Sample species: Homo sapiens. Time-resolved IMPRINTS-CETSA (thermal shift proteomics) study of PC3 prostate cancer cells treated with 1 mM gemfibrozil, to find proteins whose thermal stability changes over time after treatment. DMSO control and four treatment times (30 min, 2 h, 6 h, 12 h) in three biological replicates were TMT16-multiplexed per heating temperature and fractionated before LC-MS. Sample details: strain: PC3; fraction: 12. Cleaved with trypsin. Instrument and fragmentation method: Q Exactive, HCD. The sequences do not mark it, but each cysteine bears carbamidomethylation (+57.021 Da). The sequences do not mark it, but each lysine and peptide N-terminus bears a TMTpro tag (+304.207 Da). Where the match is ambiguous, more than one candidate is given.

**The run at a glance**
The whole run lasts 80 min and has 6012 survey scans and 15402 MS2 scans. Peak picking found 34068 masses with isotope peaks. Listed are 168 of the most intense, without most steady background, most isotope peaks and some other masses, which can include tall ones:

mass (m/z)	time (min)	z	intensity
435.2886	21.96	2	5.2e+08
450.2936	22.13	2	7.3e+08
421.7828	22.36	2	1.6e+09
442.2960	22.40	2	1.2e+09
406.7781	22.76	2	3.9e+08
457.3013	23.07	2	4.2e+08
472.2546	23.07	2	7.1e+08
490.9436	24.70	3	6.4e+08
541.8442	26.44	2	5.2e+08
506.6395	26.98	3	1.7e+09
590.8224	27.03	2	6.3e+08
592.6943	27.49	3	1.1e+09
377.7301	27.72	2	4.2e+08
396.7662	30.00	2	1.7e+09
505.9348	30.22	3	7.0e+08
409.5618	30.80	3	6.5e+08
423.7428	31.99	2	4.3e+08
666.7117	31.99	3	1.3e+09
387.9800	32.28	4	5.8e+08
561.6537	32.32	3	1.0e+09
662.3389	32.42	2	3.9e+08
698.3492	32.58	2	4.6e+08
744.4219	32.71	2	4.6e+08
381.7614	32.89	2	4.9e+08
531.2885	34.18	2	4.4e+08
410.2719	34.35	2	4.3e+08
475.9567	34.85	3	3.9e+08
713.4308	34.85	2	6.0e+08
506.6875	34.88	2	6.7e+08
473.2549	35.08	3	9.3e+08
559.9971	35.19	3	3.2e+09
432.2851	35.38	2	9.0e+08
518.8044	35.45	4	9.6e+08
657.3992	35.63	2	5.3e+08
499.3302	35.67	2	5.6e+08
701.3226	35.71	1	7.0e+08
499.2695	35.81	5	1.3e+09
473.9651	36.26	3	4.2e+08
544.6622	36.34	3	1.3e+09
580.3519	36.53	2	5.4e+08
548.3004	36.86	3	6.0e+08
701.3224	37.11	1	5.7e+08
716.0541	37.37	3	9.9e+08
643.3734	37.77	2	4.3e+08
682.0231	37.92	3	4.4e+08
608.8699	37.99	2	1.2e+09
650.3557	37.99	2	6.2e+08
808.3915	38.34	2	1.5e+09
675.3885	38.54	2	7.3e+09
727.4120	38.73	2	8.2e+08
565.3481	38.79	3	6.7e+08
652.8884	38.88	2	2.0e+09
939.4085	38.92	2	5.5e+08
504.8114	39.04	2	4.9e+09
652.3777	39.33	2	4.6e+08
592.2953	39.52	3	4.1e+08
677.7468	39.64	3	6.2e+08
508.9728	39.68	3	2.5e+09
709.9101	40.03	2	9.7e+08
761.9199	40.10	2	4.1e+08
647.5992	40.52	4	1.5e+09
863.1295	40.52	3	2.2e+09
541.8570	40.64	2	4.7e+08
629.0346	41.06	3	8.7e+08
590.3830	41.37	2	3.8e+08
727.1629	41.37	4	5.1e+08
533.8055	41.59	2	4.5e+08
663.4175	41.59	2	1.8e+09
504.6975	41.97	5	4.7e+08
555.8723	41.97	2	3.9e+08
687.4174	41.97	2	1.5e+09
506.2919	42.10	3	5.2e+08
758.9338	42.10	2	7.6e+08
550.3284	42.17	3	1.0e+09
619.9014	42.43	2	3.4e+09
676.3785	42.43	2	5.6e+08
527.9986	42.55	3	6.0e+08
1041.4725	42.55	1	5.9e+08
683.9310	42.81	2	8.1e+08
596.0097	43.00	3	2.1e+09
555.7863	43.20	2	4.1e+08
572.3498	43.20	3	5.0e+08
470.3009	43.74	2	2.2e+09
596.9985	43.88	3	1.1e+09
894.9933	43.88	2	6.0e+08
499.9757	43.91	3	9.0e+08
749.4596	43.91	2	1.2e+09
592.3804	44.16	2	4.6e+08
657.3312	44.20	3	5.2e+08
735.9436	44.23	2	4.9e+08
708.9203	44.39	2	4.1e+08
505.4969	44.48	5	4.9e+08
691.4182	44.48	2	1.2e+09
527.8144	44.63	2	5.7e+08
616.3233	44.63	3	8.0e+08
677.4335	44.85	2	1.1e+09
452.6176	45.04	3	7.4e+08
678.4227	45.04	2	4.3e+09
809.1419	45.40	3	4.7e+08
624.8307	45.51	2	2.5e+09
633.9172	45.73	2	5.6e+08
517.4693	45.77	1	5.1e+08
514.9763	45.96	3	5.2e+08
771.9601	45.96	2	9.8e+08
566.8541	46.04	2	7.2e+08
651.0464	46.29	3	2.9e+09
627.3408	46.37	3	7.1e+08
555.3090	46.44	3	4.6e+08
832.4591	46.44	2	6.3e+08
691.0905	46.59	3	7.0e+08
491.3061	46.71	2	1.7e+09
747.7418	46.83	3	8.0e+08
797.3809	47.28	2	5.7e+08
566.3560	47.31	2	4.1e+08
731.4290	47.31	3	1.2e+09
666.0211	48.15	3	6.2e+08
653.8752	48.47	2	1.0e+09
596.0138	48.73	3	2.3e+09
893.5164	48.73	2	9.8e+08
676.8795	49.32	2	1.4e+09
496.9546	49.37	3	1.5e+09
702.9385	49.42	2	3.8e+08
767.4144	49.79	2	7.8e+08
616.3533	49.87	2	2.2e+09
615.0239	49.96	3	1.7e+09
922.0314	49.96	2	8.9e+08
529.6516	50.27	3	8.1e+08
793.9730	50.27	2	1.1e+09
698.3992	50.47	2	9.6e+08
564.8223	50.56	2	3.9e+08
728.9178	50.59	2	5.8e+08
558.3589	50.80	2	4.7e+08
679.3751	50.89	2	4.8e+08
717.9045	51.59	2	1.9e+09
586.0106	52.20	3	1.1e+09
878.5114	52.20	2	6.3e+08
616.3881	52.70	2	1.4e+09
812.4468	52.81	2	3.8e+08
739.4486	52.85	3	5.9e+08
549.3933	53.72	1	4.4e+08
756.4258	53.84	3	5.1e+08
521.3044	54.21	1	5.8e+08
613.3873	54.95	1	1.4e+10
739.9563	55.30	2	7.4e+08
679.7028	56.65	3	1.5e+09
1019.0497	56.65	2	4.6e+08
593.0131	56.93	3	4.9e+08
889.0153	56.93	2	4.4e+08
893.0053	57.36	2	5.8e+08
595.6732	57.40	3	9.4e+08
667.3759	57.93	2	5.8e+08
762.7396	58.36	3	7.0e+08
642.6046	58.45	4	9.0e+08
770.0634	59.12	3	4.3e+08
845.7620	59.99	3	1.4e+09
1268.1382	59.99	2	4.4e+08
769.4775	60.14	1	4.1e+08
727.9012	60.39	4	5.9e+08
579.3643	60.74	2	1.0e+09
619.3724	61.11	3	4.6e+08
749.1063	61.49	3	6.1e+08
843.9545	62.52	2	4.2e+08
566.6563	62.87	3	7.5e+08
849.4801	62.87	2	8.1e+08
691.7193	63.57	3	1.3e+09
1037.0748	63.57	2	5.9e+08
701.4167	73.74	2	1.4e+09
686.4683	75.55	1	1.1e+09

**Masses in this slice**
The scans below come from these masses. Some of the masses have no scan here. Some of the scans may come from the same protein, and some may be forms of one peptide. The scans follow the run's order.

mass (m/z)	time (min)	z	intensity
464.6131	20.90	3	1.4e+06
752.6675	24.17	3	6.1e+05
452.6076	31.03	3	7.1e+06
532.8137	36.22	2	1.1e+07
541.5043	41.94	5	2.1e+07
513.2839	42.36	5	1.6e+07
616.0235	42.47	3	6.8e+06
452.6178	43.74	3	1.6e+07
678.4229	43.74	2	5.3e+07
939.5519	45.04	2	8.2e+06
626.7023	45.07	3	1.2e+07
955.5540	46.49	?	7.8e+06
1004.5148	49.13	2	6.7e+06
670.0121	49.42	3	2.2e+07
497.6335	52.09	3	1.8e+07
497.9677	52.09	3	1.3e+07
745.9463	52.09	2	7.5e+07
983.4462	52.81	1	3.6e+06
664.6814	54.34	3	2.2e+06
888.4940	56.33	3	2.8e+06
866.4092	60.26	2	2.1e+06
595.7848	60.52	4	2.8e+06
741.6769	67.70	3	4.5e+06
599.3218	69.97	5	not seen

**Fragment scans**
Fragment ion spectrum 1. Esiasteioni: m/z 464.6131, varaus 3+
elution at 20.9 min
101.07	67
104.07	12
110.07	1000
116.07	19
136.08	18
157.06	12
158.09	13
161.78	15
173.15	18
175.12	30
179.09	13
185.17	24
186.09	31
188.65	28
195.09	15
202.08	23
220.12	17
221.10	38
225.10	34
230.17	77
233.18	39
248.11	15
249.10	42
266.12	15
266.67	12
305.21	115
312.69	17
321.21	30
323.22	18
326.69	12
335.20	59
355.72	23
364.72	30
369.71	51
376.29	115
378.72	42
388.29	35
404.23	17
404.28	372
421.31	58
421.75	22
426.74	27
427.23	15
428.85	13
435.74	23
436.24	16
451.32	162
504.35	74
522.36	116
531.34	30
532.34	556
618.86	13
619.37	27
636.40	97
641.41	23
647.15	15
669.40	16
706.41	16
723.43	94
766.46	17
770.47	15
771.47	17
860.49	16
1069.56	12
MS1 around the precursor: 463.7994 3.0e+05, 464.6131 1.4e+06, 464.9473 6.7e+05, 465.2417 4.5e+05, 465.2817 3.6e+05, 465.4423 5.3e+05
Assignment: VQHSNAK (0.99)
Protein: AP-2 complex subunit alpha-1 (AP2A1, O95782) (or a close relative)
What each peak is: 101.07 -> immonium Q | 110.07 -> immonium H | 158.09 -> internal NA-CO | 186.09 -> internal NA | 202.08 -> internal SN | 225.10 -> internal HS | 266.12 -> internal QH | 305.21 -> intact tag | 326.69 -> b3-NH3++ | 335.20 -> b3++ | 369.71 -> b4-H2O++ | 376.29 -> a1+ | 378.72 -> b4++ | 404.28 -> b1+ | 421.75 -> y5-H2O++ | 426.74 -> b5-H2O++ | 427.23 -> b5-NH3++ | 435.74 -> b5++ | 451.32 -> y1+ | 504.35 -> a2+ | 522.36 -> y2+ | 532.34 -> b2+ | 619.37 -> y3-NH3+ | 636.40 -> y3+ | 641.41 -> a3+ | 669.40 -> b3+ | 706.41 -> y4-NH3+ | 723.43 -> y4+ | 860.49 -> y5+

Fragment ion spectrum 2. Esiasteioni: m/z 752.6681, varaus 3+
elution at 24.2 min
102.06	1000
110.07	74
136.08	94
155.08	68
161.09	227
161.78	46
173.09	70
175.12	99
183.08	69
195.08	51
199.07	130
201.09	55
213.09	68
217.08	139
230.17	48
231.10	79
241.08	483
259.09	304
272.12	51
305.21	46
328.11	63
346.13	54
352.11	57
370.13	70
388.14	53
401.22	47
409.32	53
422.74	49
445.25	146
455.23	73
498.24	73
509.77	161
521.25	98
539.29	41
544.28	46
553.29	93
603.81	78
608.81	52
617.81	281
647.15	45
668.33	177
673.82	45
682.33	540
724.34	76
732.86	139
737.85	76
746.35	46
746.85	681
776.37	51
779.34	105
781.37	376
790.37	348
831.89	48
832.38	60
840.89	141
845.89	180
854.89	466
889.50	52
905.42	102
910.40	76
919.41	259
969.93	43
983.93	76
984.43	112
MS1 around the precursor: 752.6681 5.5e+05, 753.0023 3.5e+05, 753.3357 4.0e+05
Assignment: RQYHESEEESEEEEAA (0.99)
Protein: Probable RNA-binding protein EIF1AD (EIF1AD, Q8N9N8)
What each peak is: 102.06 -> immonium E | 110.07 -> immonium H | 136.08 -> immonium Y | 161.09 -> y2+ | 173.09 -> internal EA-CO | 183.08 -> internal EA-H2O | 199.07 -> internal ES-H2O | 201.09 -> internal EA | 217.08 -> internal ES | 231.10 -> internal EE-CO | 241.08 -> internal EE-H2O | 259.09 -> internal EE | 272.12 -> y3-H2O+ | 305.21 -> intact tag | 328.11 -> internal ESE-H2O | 346.13 -> internal ESE | 370.13 -> internal EEE-H2O | 388.14 -> internal EEE | 445.25 -> b4++ | 509.77 -> b5++ | 544.28 -> b6-H2O++ | 553.29 -> b6++ | 608.81 -> b7-H2O++ | 617.81 -> b7++ | 673.82 -> b8-NH3++ | 682.33 -> b8++ | 737.85 -> b9-H2O++ | 746.85 -> b9++ | 781.37 -> b10-H2O++ | 790.37 -> b10++ | 845.89 -> b11-H2O++ | 854.89 -> b11++ | 889.50 -> b4+ | 910.40 -> b12-H2O++ | 919.41 -> b12++ | 983.93 -> b13++ | 984.43 -> b13++ isotope

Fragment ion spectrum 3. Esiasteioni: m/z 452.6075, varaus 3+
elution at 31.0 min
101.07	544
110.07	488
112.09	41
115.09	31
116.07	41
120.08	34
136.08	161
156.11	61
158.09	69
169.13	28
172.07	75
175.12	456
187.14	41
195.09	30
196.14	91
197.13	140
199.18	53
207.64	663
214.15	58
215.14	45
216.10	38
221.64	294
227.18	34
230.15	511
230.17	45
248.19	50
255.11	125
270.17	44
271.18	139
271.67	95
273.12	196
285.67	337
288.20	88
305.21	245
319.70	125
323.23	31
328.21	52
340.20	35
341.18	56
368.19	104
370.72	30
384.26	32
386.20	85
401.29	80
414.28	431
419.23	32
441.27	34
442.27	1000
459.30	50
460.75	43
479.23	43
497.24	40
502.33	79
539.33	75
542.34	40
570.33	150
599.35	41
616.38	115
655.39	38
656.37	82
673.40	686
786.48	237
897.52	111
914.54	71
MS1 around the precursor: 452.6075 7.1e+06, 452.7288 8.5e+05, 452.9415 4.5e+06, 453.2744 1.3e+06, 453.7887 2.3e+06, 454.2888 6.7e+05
Assignment: HQIGNTLIR (0.99)
Protein: Phosphatase and actin regulator 4 (PHACTR4, Q8IZ21)
What each peak is: 101.07 -> immonium Q | 110.07 -> immonium H | 112.09 -> immonium R-NH3 | 158.09 -> y1-NH3+ | 172.07 -> internal GN | 175.12 -> y1+ | 187.14 -> internal TL-CO | 197.13 -> internal TL-H2O | 199.18 -> internal LI-CO | 215.14 -> internal TL | 216.10 -> internal NT | 221.64 -> b1++ | 227.18 -> internal LI | 255.11 -> internal GNT-H2O | 271.18 -> y2-NH3+ | 273.12 -> internal GNT | 285.67 -> b2++ | 288.20 -> y2+ | 305.21 -> intact tag | 370.72 -> b4++ | 384.26 -> y3-NH3+ | 386.20 -> internal IGNT | 401.29 -> y3+ | 414.28 -> a1+ | 419.23 -> b5-NH3++ | 442.27 -> b1+ | 502.33 -> y4+ | 542.34 -> a2+ | 570.33 -> b2+ | 599.35 -> y5-NH3+ | 616.38 -> y5+ | 655.39 -> y6-H2O+ | 656.37 -> y6-NH3+ | 673.40 -> y6+ | 786.48 -> y7+ | 897.52 -> y8-NH3+ | 914.54 -> y8+

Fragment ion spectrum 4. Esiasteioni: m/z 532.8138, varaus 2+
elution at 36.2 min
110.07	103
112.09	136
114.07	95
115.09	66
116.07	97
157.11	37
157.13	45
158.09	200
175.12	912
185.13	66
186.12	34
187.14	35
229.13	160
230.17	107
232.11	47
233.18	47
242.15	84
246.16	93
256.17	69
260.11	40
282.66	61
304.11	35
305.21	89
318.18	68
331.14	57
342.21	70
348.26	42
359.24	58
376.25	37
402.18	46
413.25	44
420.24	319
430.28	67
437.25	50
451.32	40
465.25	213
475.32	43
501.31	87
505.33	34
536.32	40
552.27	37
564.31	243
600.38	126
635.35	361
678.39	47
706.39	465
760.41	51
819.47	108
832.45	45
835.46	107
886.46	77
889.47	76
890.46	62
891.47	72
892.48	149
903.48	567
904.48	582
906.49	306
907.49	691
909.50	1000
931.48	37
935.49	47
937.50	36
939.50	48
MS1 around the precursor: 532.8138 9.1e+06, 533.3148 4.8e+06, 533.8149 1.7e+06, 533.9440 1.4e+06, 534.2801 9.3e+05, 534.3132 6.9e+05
Assignment: CVAALAR (0.99)
Protein: Cytosolic acyl coenzyme A thioester hydrolase (ACOT7, O00154) (or a close relative)
What each peak is: 112.09 -> immonium R-NH3 | 157.11 -> y1-H2O+ | 158.09 -> y1-NH3+ | 175.12 -> y1+ | 229.13 -> y2-NH3+ | 242.15 -> internal VAA | 246.16 -> y2+ | 256.17 -> internal AAL | 305.21 -> intact tag | 342.21 -> y3-NH3+ | 359.24 -> y3+ | 413.25 -> y4-NH3+ | 430.28 -> y4+ | 437.25 -> a1+ | 465.25 -> b1+ | 501.31 -> y5+ | 536.32 -> a2+ | 564.31 -> b2+ | 600.38 -> y6+ | 635.35 -> b3+ | 678.39 -> a4+ | 706.39 -> b4+ | 819.47 -> b5+

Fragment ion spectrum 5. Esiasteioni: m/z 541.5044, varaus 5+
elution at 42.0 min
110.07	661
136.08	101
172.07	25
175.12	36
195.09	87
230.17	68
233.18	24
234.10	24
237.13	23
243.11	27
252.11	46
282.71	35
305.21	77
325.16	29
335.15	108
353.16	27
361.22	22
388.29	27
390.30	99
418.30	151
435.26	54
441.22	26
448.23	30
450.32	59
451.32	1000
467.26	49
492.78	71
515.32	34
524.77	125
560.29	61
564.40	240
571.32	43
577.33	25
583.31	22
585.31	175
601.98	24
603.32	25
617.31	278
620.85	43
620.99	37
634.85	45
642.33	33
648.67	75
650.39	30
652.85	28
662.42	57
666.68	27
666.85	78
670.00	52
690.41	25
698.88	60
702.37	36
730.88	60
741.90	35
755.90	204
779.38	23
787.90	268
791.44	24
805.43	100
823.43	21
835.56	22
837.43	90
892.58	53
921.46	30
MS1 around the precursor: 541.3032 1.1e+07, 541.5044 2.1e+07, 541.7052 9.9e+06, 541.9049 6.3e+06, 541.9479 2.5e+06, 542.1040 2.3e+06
Assignment: IM(+15.99)RPDDANVAGNVHGGTILK at M+1 (0.99)
Protein: Cytosolic acyl coenzyme A thioester hydrolase (ACOT7, O00154)
What each peak is: 110.07 -> immonium H | 172.07 -> internal GN | 195.09 -> internal HG | 237.13 -> internal VH | 243.11 -> internal AGN | 252.11 -> internal HGG | 282.71 -> y2++ | 305.21 -> intact tag | 353.16 -> internal HGGT | 361.22 -> b3++ | 390.30 -> a1+ | 418.30 -> b1+ | 451.32 -> y1+ | 467.26 -> b5++ | 515.32 -> y7++ | 524.77 -> b6++ | 560.29 -> b7++ | 564.40 -> y2+ | 617.31 -> b8++ | 642.33 -> b16+++ | 650.39 -> y10++ | 666.85 -> b9++ | 702.37 -> b10++ | 730.88 -> b11++ | 779.38 -> b12-NH3++ | 787.90 -> b12++ | 835.56 -> y5+ | 837.43 -> b13++ | 892.58 -> y6+

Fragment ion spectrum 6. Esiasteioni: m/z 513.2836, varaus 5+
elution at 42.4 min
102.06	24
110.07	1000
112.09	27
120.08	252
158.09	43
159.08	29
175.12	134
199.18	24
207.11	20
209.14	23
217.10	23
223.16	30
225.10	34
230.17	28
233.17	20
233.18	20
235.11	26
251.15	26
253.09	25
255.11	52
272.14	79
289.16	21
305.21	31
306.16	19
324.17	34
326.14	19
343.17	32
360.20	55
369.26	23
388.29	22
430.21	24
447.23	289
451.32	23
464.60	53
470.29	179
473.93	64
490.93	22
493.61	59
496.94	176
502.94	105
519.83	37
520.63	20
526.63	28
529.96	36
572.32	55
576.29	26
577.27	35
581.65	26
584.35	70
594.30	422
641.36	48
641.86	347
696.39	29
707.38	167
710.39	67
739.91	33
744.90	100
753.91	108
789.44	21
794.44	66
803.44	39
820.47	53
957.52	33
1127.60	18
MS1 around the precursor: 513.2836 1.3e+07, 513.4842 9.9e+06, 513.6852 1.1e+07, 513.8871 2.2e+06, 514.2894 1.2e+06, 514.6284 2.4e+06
Assignment: KSDVEDHSVHLLFSANR (0.99)
Protein: Thymidylate kinase (DTYMK, P23919)
What each peak is: 102.06 -> immonium E | 110.07 -> immonium H | 112.09 -> immonium R-NH3 | 120.08 -> immonium F | 158.09 -> y1-NH3+ | 159.08 -> internal SA | 175.12 -> y1+ | 207.11 -> internal FS-CO | 217.10 -> internal FS-H2O | 223.16 -> internal HL-CO | 225.10 -> internal HS | 235.11 -> internal FS | 251.15 -> internal HL | 253.09 -> internal DH | 272.14 -> y2-NH3+ | 289.16 -> y2+ | 305.21 -> intact tag | 306.16 -> internal HSV-H2O | 324.17 -> internal HSV | 343.17 -> y3-NH3+ | 360.20 -> y3+ | 369.26 -> b1++ | 430.21 -> y4-NH3+ | 447.23 -> y4+ | 470.29 -> b3++ | 473.93 -> b7+++ | 502.94 -> b8+++ | 519.83 -> b4++ | 572.32 -> y10++ | 576.29 -> y5-H2O+ | 577.27 -> y5-NH3+ | 581.65 -> b10+++ | 584.35 -> b5++ | 594.30 -> y5+ | 641.86 -> b6++ | 707.38 -> y6+ | 710.39 -> b7++ | 744.90 -> b8-H2O++ | 753.91 -> b8++ | 794.44 -> b9-H2O++ | 803.44 -> b9++ | 820.47 -> y7+ | 957.52 -> y8+

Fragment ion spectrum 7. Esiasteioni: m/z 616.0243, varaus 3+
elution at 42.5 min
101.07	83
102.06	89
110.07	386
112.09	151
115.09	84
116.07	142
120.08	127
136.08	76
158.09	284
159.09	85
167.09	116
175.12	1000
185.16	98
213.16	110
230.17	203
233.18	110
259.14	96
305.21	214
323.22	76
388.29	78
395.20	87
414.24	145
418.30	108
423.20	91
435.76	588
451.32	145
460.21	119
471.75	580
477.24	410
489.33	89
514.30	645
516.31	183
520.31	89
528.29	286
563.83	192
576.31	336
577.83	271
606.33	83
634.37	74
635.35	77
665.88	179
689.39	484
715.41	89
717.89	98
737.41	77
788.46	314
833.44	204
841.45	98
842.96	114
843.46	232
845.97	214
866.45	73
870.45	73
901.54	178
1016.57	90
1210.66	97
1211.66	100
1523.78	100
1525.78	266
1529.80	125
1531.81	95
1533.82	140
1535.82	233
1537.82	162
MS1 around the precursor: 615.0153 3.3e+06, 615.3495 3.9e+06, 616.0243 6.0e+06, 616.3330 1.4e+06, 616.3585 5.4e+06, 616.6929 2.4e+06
Assignment: FKETSEVLER (0.90)
Protein: Phosphatase and actin regulator 4 (PHACTR4, Q8IZ21)
What each peak is: 102.06 -> immonium E | 112.09 -> immonium R-NH3 | 120.08 -> immonium F | 158.09 -> y1-NH3+ | 175.12 -> y1+ | 305.21 -> intact tag | 516.31 -> y4+ | 665.88 -> b6++ | 715.41 -> b7++ | 833.44 -> y7+

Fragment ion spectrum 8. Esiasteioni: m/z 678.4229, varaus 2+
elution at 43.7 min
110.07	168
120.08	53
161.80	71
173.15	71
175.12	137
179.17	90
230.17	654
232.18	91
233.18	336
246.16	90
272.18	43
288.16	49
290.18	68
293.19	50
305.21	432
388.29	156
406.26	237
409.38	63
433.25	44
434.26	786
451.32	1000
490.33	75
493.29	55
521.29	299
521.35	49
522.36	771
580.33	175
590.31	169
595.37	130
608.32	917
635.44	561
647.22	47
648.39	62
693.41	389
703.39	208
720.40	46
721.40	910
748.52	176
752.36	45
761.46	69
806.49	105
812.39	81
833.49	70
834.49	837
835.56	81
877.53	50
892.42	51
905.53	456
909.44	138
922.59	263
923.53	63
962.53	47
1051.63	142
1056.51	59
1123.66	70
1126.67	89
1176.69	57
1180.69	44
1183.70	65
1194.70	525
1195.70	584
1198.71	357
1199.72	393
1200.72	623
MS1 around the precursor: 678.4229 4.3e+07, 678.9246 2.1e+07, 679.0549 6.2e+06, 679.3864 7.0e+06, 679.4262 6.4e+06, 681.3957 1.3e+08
Assignment: ESSILAK (0.95)
Protein: AP-2 complex subunit alpha-1 (AP2A1, O95782) (or a close relative)
What each peak is: 288.16 -> internal SSI | 305.21 -> intact tag | 406.26 -> a1+ | 434.26 -> b1+ | 451.32 -> y1+ | 493.29 -> a2+ | 521.29 -> b2+ | 522.36 -> y2+ | 580.33 -> a3+ | 590.31 -> b3-H2O+ | 608.32 -> b3+ | 635.44 -> y3+ | 693.41 -> a4+ | 703.39 -> b4-H2O+ | 721.40 -> b4+ | 748.52 -> y4+ | 806.49 -> a5+ | 834.49 -> b5+ | 835.56 -> y5+ | 877.53 -> a6+ | 905.53 -> b6+ | 922.59 -> y6+

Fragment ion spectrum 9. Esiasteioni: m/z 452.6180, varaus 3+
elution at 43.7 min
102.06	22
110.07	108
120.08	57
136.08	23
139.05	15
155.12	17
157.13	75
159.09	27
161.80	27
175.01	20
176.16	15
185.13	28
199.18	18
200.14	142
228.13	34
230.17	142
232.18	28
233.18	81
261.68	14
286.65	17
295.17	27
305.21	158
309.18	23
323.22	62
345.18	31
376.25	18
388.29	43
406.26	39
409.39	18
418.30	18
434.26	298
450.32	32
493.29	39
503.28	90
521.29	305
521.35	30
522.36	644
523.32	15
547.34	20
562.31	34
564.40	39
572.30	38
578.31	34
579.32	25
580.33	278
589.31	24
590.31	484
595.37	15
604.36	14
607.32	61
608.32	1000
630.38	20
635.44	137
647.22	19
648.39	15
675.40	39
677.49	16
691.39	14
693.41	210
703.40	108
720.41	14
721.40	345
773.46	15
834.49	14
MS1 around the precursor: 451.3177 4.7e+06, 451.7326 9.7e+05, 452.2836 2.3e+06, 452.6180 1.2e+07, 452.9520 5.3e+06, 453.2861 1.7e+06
The same neutral mass as scan 8, in a different charge state and at about the same time. Recurring here: scan 8's b1+, b2+, b3+, b4+, b5+, y2+ and y3+.
Assignment: ESSILAK (0.85)
Protein: AP-2 complex subunit alpha-1 (AP2A1, O95782) (or a close relative)
What each peak is: 102.06 -> immonium E | 157.13 -> internal LA-CO | 185.13 -> internal LA | 261.68 -> y2++ | 305.21 -> intact tag | 406.26 -> a1+ | 434.26 -> b1+ | 493.29 -> a2+ | 503.28 -> b2-H2O+ | 521.29 -> b2+ | 522.36 -> y2+ | 580.33 -> a3+ | 590.31 -> b3-H2O+ | 608.32 -> b3+ | 635.44 -> y3+ | 693.41 -> a4+ | 703.40 -> b4-H2O+ | 721.40 -> b4+ | 834.49 -> b5+

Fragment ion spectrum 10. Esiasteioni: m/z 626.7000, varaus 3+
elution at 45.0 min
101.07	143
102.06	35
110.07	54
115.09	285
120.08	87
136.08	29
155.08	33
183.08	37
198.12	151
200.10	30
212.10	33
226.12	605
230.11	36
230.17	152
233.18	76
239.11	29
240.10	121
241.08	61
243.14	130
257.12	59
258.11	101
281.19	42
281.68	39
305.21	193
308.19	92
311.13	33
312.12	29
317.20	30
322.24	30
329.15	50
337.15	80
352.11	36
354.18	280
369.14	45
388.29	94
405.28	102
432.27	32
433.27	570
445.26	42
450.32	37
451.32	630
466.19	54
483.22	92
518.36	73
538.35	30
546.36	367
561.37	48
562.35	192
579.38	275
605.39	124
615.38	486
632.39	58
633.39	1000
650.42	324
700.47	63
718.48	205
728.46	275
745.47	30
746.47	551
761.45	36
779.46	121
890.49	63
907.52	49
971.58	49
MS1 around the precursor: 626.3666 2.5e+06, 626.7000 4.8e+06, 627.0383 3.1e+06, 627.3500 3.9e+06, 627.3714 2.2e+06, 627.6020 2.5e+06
Assignment: QLSLPQQEAQK (0.99)
Protein: AP-2 complex subunit alpha-1 (AP2A1, O95782)
What each peak is: 101.07 -> immonium Q | 102.06 -> immonium E | 198.12 -> internal PQ-CO | 200.10 -> internal AQ | 226.12 -> internal PQ | 230.11 -> internal QE-CO | 240.10 -> internal QE-H2O | 257.12 -> internal QQ | 258.11 -> internal QE | 281.68 -> y2-NH3++ | 305.21 -> intact tag | 311.13 -> internal QEA-H2O | 317.20 -> y3-NH3++ | 329.15 -> internal QEA | 354.18 -> internal PQQ | 405.28 -> a1+ | 433.27 -> b1+ | 445.26 -> y5-H2O++ | 451.32 -> y1+ | 483.22 -> internal PQQE | 518.36 -> a2+ | 546.36 -> b2+ | 561.37 -> y2-H2O+ | 562.35 -> y2-NH3+ | 579.38 -> y2+ | 605.39 -> a3+ | 615.38 -> b3-H2O+ | 633.39 -> b3+ | 650.42 -> y3+ | 718.48 -> a4+ | 728.46 -> b4-H2O+ | 746.47 -> b4+ | 761.45 -> y4-H2O+ | 779.46 -> y4+ | 890.49 -> y5-NH3+ | 907.52 -> y5+ | 971.58 -> b6+

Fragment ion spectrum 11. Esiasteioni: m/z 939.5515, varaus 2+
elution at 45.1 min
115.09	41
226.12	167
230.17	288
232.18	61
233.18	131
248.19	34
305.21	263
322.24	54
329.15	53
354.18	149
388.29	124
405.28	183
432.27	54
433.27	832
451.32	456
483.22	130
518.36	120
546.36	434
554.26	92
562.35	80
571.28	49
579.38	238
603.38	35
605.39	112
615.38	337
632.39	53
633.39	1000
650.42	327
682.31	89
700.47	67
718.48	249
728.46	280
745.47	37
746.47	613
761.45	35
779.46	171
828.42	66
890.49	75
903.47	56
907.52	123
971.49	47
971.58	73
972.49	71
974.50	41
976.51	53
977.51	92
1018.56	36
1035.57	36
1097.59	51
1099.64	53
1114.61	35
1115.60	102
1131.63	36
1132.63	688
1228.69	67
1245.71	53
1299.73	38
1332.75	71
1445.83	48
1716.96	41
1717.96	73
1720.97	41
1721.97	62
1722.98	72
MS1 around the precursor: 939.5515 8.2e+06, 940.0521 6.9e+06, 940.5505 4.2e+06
The same neutral mass as scan 10, at another charge and at about the same time. Recurring here: scan 10's b3+, b4+, b6+, y1+, y2+, y3+, y4+ and y5+.
Assignment: QLSLPQQEAQK (0.99)
Protein: AP-2 complex subunit alpha-1 (AP2A1, O95782)
What each peak is: 226.12 -> internal PQ | 305.21 -> intact tag | 329.15 -> internal QEA | 354.18 -> internal PQQ | 405.28 -> a1+ | 433.27 -> b1+ | 451.32 -> y1+ | 483.22 -> internal PQQE | 518.36 -> a2+ | 546.36 -> b2+ | 554.26 -> internal PQQEA | 562.35 -> y2-NH3+ | 579.38 -> y2+ | 605.39 -> a3+ | 615.38 -> b3-H2O+ | 633.39 -> b3+ | 650.42 -> y3+ | 682.31 -> internal PQQEAQ | 718.48 -> a4+ | 728.46 -> b4-H2O+ | 746.47 -> b4+ | 761.45 -> y4-H2O+ | 779.46 -> y4+ | 890.49 -> y5-NH3+ | 907.52 -> y5+ | 971.58 -> b6+ | 1018.56 -> y6-NH3+ | 1035.57 -> y6+ | 1099.64 -> b7+ | 1114.61 -> y7-H2O+ | 1115.60 -> y7-NH3+ | 1132.63 -> y7+ | 1228.69 -> b8+ | 1245.71 -> y8+ | 1299.73 -> b9+ | 1332.75 -> y9+ | 1445.83 -> y10+

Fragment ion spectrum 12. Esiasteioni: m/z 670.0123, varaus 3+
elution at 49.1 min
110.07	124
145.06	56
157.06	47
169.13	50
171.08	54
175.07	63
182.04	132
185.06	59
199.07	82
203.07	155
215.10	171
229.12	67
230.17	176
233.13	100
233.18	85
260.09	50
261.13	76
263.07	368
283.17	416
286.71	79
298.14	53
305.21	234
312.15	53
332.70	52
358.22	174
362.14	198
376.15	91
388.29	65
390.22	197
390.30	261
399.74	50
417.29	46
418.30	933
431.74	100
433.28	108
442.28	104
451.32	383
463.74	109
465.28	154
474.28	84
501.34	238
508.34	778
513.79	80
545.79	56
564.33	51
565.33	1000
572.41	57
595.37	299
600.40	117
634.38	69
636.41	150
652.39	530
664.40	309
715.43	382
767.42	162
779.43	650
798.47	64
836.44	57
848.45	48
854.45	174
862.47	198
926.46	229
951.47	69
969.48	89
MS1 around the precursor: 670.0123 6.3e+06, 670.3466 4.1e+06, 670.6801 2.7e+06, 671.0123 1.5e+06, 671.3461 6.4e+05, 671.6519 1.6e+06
Assignment: IM(+15.99)VDM(+15.99)LDSDGSGK (0.99)
Protein: Calpain-2 catalytic subunit (CAPN2, P17655)
What each peak is: 145.06 -> internal GS | 175.07 -> internal DS-CO | 185.06 -> internal DS-H2O | 203.07 -> internal DS | 215.10 -> internal VD | 229.12 -> internal LD | 233.13 -> internal M(+15.99)L-CO | 260.09 -> internal SDG | 261.13 -> internal M(+15.99)L | 263.07 -> internal DM(+15.99) | 305.21 -> intact tag | 362.14 -> internal M(+15.99)VD | 376.15 -> internal DM(+15.99)L | 390.30 -> a1+ | 418.30 -> b1+ | 451.32 -> y1+ | 501.34 -> b2-CH4SO+ | 508.34 -> y2+ | 565.33 -> b2+ | 595.37 -> y3+ | 600.40 -> b3-CH4SO+ | 634.38 -> y4-H2O+ | 636.41 -> a3+ | 652.39 -> y4+ | 664.40 -> b3+ | 715.43 -> b4-CH4SO+ | 767.42 -> y5+ | 779.43 -> b4+ | 836.44 -> y6-H2O+ | 854.45 -> y6+ | 862.47 -> b5-CH4SO+ | 926.46 -> b5+ | 951.47 -> y7-H2O+ | 969.48 -> y7+

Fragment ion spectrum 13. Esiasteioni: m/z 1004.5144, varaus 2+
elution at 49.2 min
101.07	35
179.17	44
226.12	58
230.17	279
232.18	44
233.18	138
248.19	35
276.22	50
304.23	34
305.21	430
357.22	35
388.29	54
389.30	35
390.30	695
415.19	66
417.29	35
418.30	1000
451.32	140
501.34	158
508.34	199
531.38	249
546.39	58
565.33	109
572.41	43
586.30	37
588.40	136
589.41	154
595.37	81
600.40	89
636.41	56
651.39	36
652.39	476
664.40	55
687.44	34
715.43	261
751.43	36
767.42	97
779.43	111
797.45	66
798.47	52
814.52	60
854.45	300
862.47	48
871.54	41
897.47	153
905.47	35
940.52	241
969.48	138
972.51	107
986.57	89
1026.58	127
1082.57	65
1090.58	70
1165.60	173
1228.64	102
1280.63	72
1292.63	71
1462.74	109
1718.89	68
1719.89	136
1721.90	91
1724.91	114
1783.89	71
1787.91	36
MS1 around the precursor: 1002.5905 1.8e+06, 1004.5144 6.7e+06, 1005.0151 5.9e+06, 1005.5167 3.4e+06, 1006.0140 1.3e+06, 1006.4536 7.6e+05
Same neutral mass as scan 12, in a different charge state and at about the same time. Recurring here: that scan's b4+, y1+, y2+, y3+, y4+, y5+, y6+ and y7+.
Assignment: IM(+15.99)VDM(+15.99)LDSDGSGK (0.99)
Protein: Calpain-2 catalytic subunit (CAPN2, P17655)
What each peak is: 305.21 -> intact tag | 390.30 -> a1+ | 418.30 -> b1+ | 451.32 -> y1+ | 501.34 -> b2-CH4SO+ | 508.34 -> y2+ | 565.33 -> b2+ | 595.37 -> y3+ | 600.40 -> b3-CH4SO+ | 636.41 -> a3+ | 652.39 -> y4+ | 664.40 -> b3+ | 715.43 -> b4-CH4SO+ | 751.43 -> a4+ | 767.42 -> y5+ | 779.43 -> b4+ | 854.45 -> y6+ | 969.48 -> y7+ | 972.51 -> precursor-CH4SO++ | 1082.57 -> y8+ | 1090.58 -> b7-CH4SO+ | 1165.60 -> y9-CH4SO+ | 1280.63 -> y10-CH4SO+ | 1292.63 -> b9-CH4SO+

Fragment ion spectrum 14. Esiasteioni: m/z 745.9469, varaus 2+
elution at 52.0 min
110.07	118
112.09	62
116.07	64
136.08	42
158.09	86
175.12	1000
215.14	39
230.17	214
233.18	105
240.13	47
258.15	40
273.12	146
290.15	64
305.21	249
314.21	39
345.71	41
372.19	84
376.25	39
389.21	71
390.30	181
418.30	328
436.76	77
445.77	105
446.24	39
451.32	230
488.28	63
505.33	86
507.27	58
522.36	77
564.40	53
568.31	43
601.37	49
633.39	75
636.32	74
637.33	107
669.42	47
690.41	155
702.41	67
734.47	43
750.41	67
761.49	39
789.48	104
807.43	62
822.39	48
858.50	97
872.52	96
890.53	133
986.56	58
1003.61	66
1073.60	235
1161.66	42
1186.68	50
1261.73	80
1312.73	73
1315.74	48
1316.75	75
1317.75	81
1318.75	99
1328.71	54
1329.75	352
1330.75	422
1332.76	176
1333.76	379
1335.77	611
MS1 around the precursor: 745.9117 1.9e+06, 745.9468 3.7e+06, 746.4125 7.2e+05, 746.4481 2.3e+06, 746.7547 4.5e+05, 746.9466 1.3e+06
Assignment: LSQGVTLVVDR (0.99)
Protein: Thymidylate kinase (DTYMK, P23919)
What each peak is: 112.09 -> immonium R-NH3 | 158.09 -> y1-NH3+ | 175.12 -> y1+ | 215.14 -> internal TL | 240.13 -> internal GVT-H2O | 258.15 -> internal GVT | 273.12 -> y2-NH3+ | 290.15 -> y2+ | 305.21 -> intact tag | 314.21 -> internal VTL | 372.19 -> y3-NH3+ | 389.21 -> y3+ | 390.30 -> a1+ | 418.30 -> b1+ | 488.28 -> y4+ | 505.33 -> b2+ | 601.37 -> y5+ | 633.39 -> b3+ | 690.41 -> b4+ | 702.41 -> y6+ | 761.49 -> a5+ | 789.48 -> b5+ | 858.50 -> y8+ | 872.52 -> b6-H2O+ | 890.53 -> b6+ | 986.56 -> y9+ | 1003.61 -> b7+ | 1073.60 -> y10+

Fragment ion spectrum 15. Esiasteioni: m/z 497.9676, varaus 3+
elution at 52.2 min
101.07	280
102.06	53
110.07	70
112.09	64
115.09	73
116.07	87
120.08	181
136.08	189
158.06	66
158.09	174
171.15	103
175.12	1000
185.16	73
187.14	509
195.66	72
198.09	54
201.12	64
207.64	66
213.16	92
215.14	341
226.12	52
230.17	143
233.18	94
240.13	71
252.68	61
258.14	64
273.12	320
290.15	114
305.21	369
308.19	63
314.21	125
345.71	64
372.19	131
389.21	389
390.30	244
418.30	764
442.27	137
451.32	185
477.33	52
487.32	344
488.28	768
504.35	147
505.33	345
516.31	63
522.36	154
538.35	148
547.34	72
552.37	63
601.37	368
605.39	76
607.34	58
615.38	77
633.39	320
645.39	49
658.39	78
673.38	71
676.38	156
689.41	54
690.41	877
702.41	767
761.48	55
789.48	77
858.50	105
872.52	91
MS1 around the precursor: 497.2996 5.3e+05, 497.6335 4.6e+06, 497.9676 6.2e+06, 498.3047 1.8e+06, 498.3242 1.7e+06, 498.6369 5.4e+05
Assignment: LSQGVTLVVDR at M+1 (0.99)
Protein: Thymidylate kinase (DTYMK, P23919)
What each peak is: 101.07 -> immonium Q | 112.09 -> immonium R-NH3 | 158.09 -> y1-NH3+ | 175.12 -> y1+ | 185.16 -> internal LV-CO | 187.14 -> internal TL-CO | 201.12 -> internal VT | 213.16 -> internal LV | 215.14 -> internal TL | 240.13 -> internal GVT-H2O | 258.14 -> internal GVT | 273.12 -> y2-NH3+ | 290.15 -> y2+ | 305.21 -> intact tag | 314.21 -> internal VTL | 372.19 -> y3-NH3+ | 389.21 -> y3+ | 390.30 -> a1+ | 418.30 -> b1+ | 477.33 -> a2+ | 487.32 -> b2-H2O+ | 488.28 -> y4+ | 505.33 -> b2+ | 601.37 -> y5+ | 605.39 -> a3+ | 615.38 -> b3-H2O+ | 633.39 -> b3+ | 673.38 -> b4-NH3+ | 690.41 -> b4+ | 702.41 -> y6+ | 761.48 -> a5+ | 789.48 -> b5+ | 858.50 -> y8+ | 872.52 -> b6-H2O+

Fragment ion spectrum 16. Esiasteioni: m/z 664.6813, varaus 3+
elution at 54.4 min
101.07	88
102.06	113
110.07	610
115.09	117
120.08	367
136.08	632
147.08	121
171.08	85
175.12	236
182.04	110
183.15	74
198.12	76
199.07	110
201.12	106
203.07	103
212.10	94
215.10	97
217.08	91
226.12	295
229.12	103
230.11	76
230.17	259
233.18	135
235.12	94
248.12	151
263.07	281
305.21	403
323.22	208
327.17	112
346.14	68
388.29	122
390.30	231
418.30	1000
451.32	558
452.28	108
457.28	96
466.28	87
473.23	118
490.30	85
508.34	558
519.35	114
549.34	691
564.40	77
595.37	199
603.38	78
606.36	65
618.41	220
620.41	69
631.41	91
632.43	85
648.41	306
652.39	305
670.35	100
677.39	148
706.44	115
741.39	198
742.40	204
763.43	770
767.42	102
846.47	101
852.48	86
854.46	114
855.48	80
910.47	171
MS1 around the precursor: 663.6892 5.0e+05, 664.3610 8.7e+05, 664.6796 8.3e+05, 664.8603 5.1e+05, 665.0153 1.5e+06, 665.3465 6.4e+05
Compared with scan 13, this peptide measures about 15.99 Da lighter. The peaks in common include that scan's b1+, y1+, y2+, y3+, y4+, y5+ and y6+. Shifted by that mass: that scan's b2+ to 549.34, b3+ to 648.41, b4+ to 763.43.
Assignment: IMVDM(+15.99)LDSDGSGK (0.99)
Protein: Calpain-2 catalytic subunit (CAPN2, P17655)
What each peak is: 305.21 -> intact tag | 346.14 -> internal MVD | 390.30 -> a1+ | 418.30 -> b1+ | 451.32 -> y1+ | 508.34 -> y2+ | 549.34 -> b2+ | 595.37 -> y3+ | 620.41 -> a3+ | 648.41 -> b3+ | 652.39 -> y4+ | 763.43 -> b4+ | 767.42 -> y5+ | 846.47 -> b5-CH4SO+ | 854.46 -> y6+ | 910.47 -> b5+

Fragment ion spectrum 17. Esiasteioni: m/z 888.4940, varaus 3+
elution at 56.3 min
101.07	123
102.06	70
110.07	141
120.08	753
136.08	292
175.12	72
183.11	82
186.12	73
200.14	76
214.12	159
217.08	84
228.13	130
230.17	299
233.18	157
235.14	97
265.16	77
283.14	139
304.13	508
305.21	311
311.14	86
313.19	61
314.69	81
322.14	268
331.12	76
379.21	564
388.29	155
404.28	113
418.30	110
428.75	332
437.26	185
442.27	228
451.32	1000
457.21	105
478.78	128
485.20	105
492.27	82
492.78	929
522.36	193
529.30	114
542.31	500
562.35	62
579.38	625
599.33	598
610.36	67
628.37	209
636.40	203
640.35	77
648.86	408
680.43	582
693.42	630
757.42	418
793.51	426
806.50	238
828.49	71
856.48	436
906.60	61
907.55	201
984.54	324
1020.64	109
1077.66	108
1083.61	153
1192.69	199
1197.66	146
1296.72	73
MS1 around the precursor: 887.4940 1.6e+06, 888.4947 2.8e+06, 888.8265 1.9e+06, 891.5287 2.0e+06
Assignment: HSVEVQVNVMSENILTGAK (0.99)
Protein: Cytosolic acyl coenzyme A thioester hydrolase (ACOT7, O00154)
What each peak is: 101.07 -> immonium Q | 102.06 -> immonium E | 110.07 -> immonium H | 186.12 -> internal VN-CO | 200.14 -> internal VQ-CO | 214.12 -> internal VN | 217.08 -> internal SE | 228.13 -> internal VQ | 265.16 -> b2++ | 305.21 -> intact tag | 313.19 -> internal VNV | 314.69 -> b3++ | 331.12 -> internal SEN | 379.21 -> b4++ | 428.75 -> b5++ | 442.27 -> b1+ | 451.32 -> y1+ | 492.78 -> b6++ | 522.36 -> y2+ | 529.30 -> b2+ | 542.31 -> b7++ | 562.35 -> y3-NH3+ | 579.38 -> y3+ | 599.33 -> b8++ | 610.36 -> b3-H2O+ | 628.37 -> b3+ | 640.35 -> b9-NH3++ | 648.86 -> b9++ | 680.43 -> y4+ | 757.42 -> b4+ | 793.51 -> y5+ | 828.49 -> a5+ | 856.48 -> b5+ | 906.60 -> y6+ | 984.54 -> b6+ | 1020.64 -> y7+ | 1083.61 -> b7+ | 1197.66 -> b8+ | 1296.72 -> b9+

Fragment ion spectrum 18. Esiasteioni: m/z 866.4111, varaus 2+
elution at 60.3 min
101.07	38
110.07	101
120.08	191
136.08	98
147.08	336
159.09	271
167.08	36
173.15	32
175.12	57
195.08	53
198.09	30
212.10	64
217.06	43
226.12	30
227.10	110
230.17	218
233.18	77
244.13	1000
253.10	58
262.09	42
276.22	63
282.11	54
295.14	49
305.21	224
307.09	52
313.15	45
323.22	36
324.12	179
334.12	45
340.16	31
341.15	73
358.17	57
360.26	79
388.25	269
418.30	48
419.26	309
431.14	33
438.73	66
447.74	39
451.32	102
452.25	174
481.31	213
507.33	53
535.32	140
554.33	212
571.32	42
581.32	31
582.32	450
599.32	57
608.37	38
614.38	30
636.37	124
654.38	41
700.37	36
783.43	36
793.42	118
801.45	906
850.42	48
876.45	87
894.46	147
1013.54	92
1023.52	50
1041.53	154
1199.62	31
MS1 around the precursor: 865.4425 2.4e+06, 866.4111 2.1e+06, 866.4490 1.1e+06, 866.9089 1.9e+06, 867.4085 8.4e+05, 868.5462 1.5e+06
Assignment: NYPNTFWM(+15.99)NPQ (0.85) or NYPNTFW(+15.99)MNPQ (0.15)
Protein: Calpain-2 catalytic subunit (CAPN2, P17655)
What each peak is (top candidate): 101.07 -> immonium Q | 120.08 -> immonium F | 136.08 -> immonium Y | 147.08 -> y1+ | 159.09 -> immonium W | 212.10 -> internal PN | 226.12 -> y2-H2O+ | 227.10 -> y2-NH3+ | 244.13 -> y2+ | 262.09 -> internal M(+15.99)N | 295.14 -> internal PNT-H2O | 305.21 -> intact tag | 313.15 -> internal PNT | 334.12 -> internal WM(+15.99) | 340.16 -> y3-H2O+ | 341.15 -> y3-NH3+ | 358.17 -> y3+ | 419.26 -> b1+ | 554.33 -> a2+ | 582.32 -> b2+ | 793.42 -> b4+ | 876.45 -> b5-H2O+ | 894.46 -> b5+ | 1013.54 -> a6+ | 1023.52 -> b6-H2O+ | 1041.53 -> b6+

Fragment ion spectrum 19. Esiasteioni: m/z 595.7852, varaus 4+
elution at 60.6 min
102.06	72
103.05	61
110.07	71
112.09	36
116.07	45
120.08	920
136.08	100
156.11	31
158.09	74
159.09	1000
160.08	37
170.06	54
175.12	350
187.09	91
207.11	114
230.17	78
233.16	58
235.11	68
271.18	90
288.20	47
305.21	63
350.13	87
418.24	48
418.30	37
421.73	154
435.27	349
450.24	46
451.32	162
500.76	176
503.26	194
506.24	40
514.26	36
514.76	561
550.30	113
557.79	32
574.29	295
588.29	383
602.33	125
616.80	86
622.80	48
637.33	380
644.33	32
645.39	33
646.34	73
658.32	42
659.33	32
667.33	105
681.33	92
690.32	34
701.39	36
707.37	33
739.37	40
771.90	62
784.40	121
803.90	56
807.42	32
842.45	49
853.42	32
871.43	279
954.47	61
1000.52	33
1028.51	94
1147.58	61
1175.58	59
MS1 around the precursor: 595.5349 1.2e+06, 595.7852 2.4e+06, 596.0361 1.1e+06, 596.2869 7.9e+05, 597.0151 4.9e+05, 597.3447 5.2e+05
Assignment: RHEDGEFWM(+15.99)SFSDFLR at M+1 (0.98)
Protein: Calpain-2 catalytic subunit (CAPN2, P17655)
What each peak is: 102.06 -> immonium E | 110.07 -> immonium H | 112.09 -> immonium R-NH3 | 120.08 -> immonium F | 158.09 -> y1-NH3+ | 159.09 -> immonium W | 175.12 -> y1+ | 207.11 -> internal SF-CO | 235.11 -> internal SF | 271.18 -> y2-NH3+ | 288.20 -> y2+ | 305.21 -> intact tag | 350.13 -> internal FSD | 418.24 -> y3-NH3+ | 421.73 -> b4++ | 435.27 -> y3+ | 450.24 -> b5++ | 506.24 -> b6-NH3++ | 514.76 -> b6++ | 550.30 -> y4+ | 588.29 -> b7++ | 637.33 -> y5+ | 681.33 -> b8++ | 784.40 -> y6+ | 842.45 -> b4+ | 853.42 -> y7-H2O+ | 871.43 -> y7+ | 954.47 -> y8-CH4SO+ | 1000.52 -> a6+ | 1028.51 -> b6+ | 1147.58 -> a7+ | 1175.58 -> b7+

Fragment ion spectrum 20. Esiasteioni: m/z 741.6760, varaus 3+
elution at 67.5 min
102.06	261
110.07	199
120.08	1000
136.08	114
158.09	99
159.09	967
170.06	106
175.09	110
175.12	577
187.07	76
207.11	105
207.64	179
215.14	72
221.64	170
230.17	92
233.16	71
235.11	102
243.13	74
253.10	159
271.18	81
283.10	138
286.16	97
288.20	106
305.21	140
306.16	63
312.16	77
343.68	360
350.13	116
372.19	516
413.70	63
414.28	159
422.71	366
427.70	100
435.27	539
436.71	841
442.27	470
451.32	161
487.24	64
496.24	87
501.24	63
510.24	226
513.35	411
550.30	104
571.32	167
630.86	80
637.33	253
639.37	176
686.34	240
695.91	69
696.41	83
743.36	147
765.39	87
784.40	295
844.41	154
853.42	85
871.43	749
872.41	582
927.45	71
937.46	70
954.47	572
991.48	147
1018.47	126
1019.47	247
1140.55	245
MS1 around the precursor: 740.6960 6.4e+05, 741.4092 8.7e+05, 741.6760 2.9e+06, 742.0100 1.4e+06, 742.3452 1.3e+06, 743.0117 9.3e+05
Assignment: HEDGEFWM(+15.99)SFSDFLR (0.99)
Protein: Calpain-2 catalytic subunit (CAPN2, P17655)
What each peak is: 102.06 -> immonium E | 110.07 -> immonium H | 120.08 -> immonium F | 158.09 -> y1-NH3+ | 159.09 -> immonium W | 175.12 -> y1+ | 187.07 -> internal GE | 207.11 -> internal SF-CO | 221.64 -> b1++ | 235.11 -> internal SF | 271.18 -> y2-NH3+ | 286.16 -> b2++ | 288.20 -> y2+ | 305.21 -> intact tag | 343.68 -> b3++ | 350.13 -> internal FSD | 372.19 -> b4++ | 414.28 -> a1+ | 427.70 -> b5-H2O++ | 435.27 -> y3+ | 436.71 -> b5++ | 442.27 -> b1+ | 501.24 -> b6-H2O++ | 510.24 -> b6++ | 550.30 -> y4+ | 571.32 -> b2+ | 637.33 -> y5+ | 686.34 -> b3+ | 743.36 -> b4+ | 784.40 -> y6+ | 844.41 -> a5+ | 853.42 -> y7-H2O+ | 871.43 -> y7+ | 872.41 -> b5+ | 954.47 -> y8-CH4SO+ | 991.48 -> a6+ | 1018.47 -> y8+ | 1019.47 -> b6+ | 1140.55 -> y9-CH4SO+

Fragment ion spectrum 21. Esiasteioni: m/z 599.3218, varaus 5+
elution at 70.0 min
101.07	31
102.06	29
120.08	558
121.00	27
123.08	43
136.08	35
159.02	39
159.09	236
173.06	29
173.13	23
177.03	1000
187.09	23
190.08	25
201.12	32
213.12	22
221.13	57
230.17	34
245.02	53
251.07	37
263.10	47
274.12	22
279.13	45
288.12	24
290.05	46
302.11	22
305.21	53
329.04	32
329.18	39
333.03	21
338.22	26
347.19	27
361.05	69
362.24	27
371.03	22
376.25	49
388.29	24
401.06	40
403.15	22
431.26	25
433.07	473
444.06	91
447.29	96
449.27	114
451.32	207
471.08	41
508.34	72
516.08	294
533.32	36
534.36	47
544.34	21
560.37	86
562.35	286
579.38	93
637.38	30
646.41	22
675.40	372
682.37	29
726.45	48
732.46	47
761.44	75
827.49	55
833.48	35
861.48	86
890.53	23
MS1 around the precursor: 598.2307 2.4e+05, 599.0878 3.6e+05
Assignment: GSLLGCSIDITSAADSEAITFQK (0.90)
Protein: Calpain-2 catalytic subunit (CAPN2, P17655)
What each peak is: 101.07 -> immonium Q | 102.06 -> immonium E | 120.08 -> immonium F | 288.12 -> internal SEA | 305.21 -> intact tag | 362.24 -> b1+ | 403.15 -> internal ADSE | 431.26 -> b2-H2O+ | 449.27 -> b2+ | 451.32 -> y1+ | 534.36 -> a3+ | 544.34 -> b3-H2O+ | 562.35 -> b3+ | 579.38 -> y2+ | 726.45 -> y3+ | 732.46 -> b5+ | 827.49 -> y4+

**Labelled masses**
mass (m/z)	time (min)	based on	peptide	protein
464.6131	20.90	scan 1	VQHSNAK	AP2A1 (or a close relative)
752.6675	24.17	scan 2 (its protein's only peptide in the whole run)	RQYHESEEESEEEEAA	EIF1AD (rests on one peptide)
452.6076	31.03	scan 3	HQIGNTLIR	PHACTR4
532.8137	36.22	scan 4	CVAALAR	ACOT7 (or a close relative)
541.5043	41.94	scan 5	IM(+15.99)RPDDANVAGNVHGGTILK at M+1	ACOT7
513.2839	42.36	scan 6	KSDVEDHSVHLLFSANR	DTYMK
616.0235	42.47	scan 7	FKETSEVLER	PHACTR4
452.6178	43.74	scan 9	ESSILAK	AP2A1 (or a close relative)
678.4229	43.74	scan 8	ESSILAK	AP2A1 (or a close relative)
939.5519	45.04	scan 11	QLSLPQQEAQK	AP2A1
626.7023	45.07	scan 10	QLSLPQQEAQK	AP2A1
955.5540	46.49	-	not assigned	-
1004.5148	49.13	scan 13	IM(+15.99)VDM(+15.99)LDSDGSGK	CAPN2
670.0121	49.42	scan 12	IM(+15.99)VDM(+15.99)LDSDGSGK	CAPN2
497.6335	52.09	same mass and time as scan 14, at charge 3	LSQGVTLVVDR	DTYMK
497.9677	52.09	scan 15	LSQGVTLVVDR at M+1	DTYMK
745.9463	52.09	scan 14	LSQGVTLVVDR	DTYMK
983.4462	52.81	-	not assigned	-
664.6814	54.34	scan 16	IMVDM(+15.99)LDSDGSGK	CAPN2
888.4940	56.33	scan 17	HSVEVQVNVMSENILTGAK	ACOT7
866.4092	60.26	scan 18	NYPNTFWM(+15.99)NPQ (site uncertain)	CAPN2
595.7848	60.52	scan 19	RHEDGEFWM(+15.99)SFSDFLR at M+1	CAPN2
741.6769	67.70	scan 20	HEDGEFWM(+15.99)SFSDFLR	CAPN2
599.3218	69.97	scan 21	GSLLGCSIDITSAADSEAITFQK	CAPN2

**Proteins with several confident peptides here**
- Scans 1, 8, 9, 10 and 11: 3 peptides of AP-2 complex subunit alpha-1 (AP2A1, O95782). These scans cover residues 300-306, 609-615 and 881-891 of its 977 residues. 2 of the peptides could also come from a close relative.
- Scans 3 and 7: 2 peptides of Phosphatase and actin regulator 4 (PHACTR4, Q8IZ21). These scans cover residues 58-67 and 579-587 of its 702 residues.
- Scans 4, 5 and 17: 3 peptides of Cytosolic acyl coenzyme A thioester hydrolase (ACOT7, O00154). These scans cover residues 59-78, 100-106 and 134-152 of its 380 residues. 1 of the peptides could also come from a close relative.
- Scans 6, 14 and 15: 2 peptides of Thymidylate kinase (DTYMK, P23919). These scans cover residues 60-76 and 87-97 of its 212 residues.
- Scans 12, 13, 16, 18, 19, 20 and 21: 5 peptides of Calpain-2 catalytic subunit (CAPN2, P17655). These scans cover residues 235-257, 318-333, 376-386 and 579-591 of its 700 residues.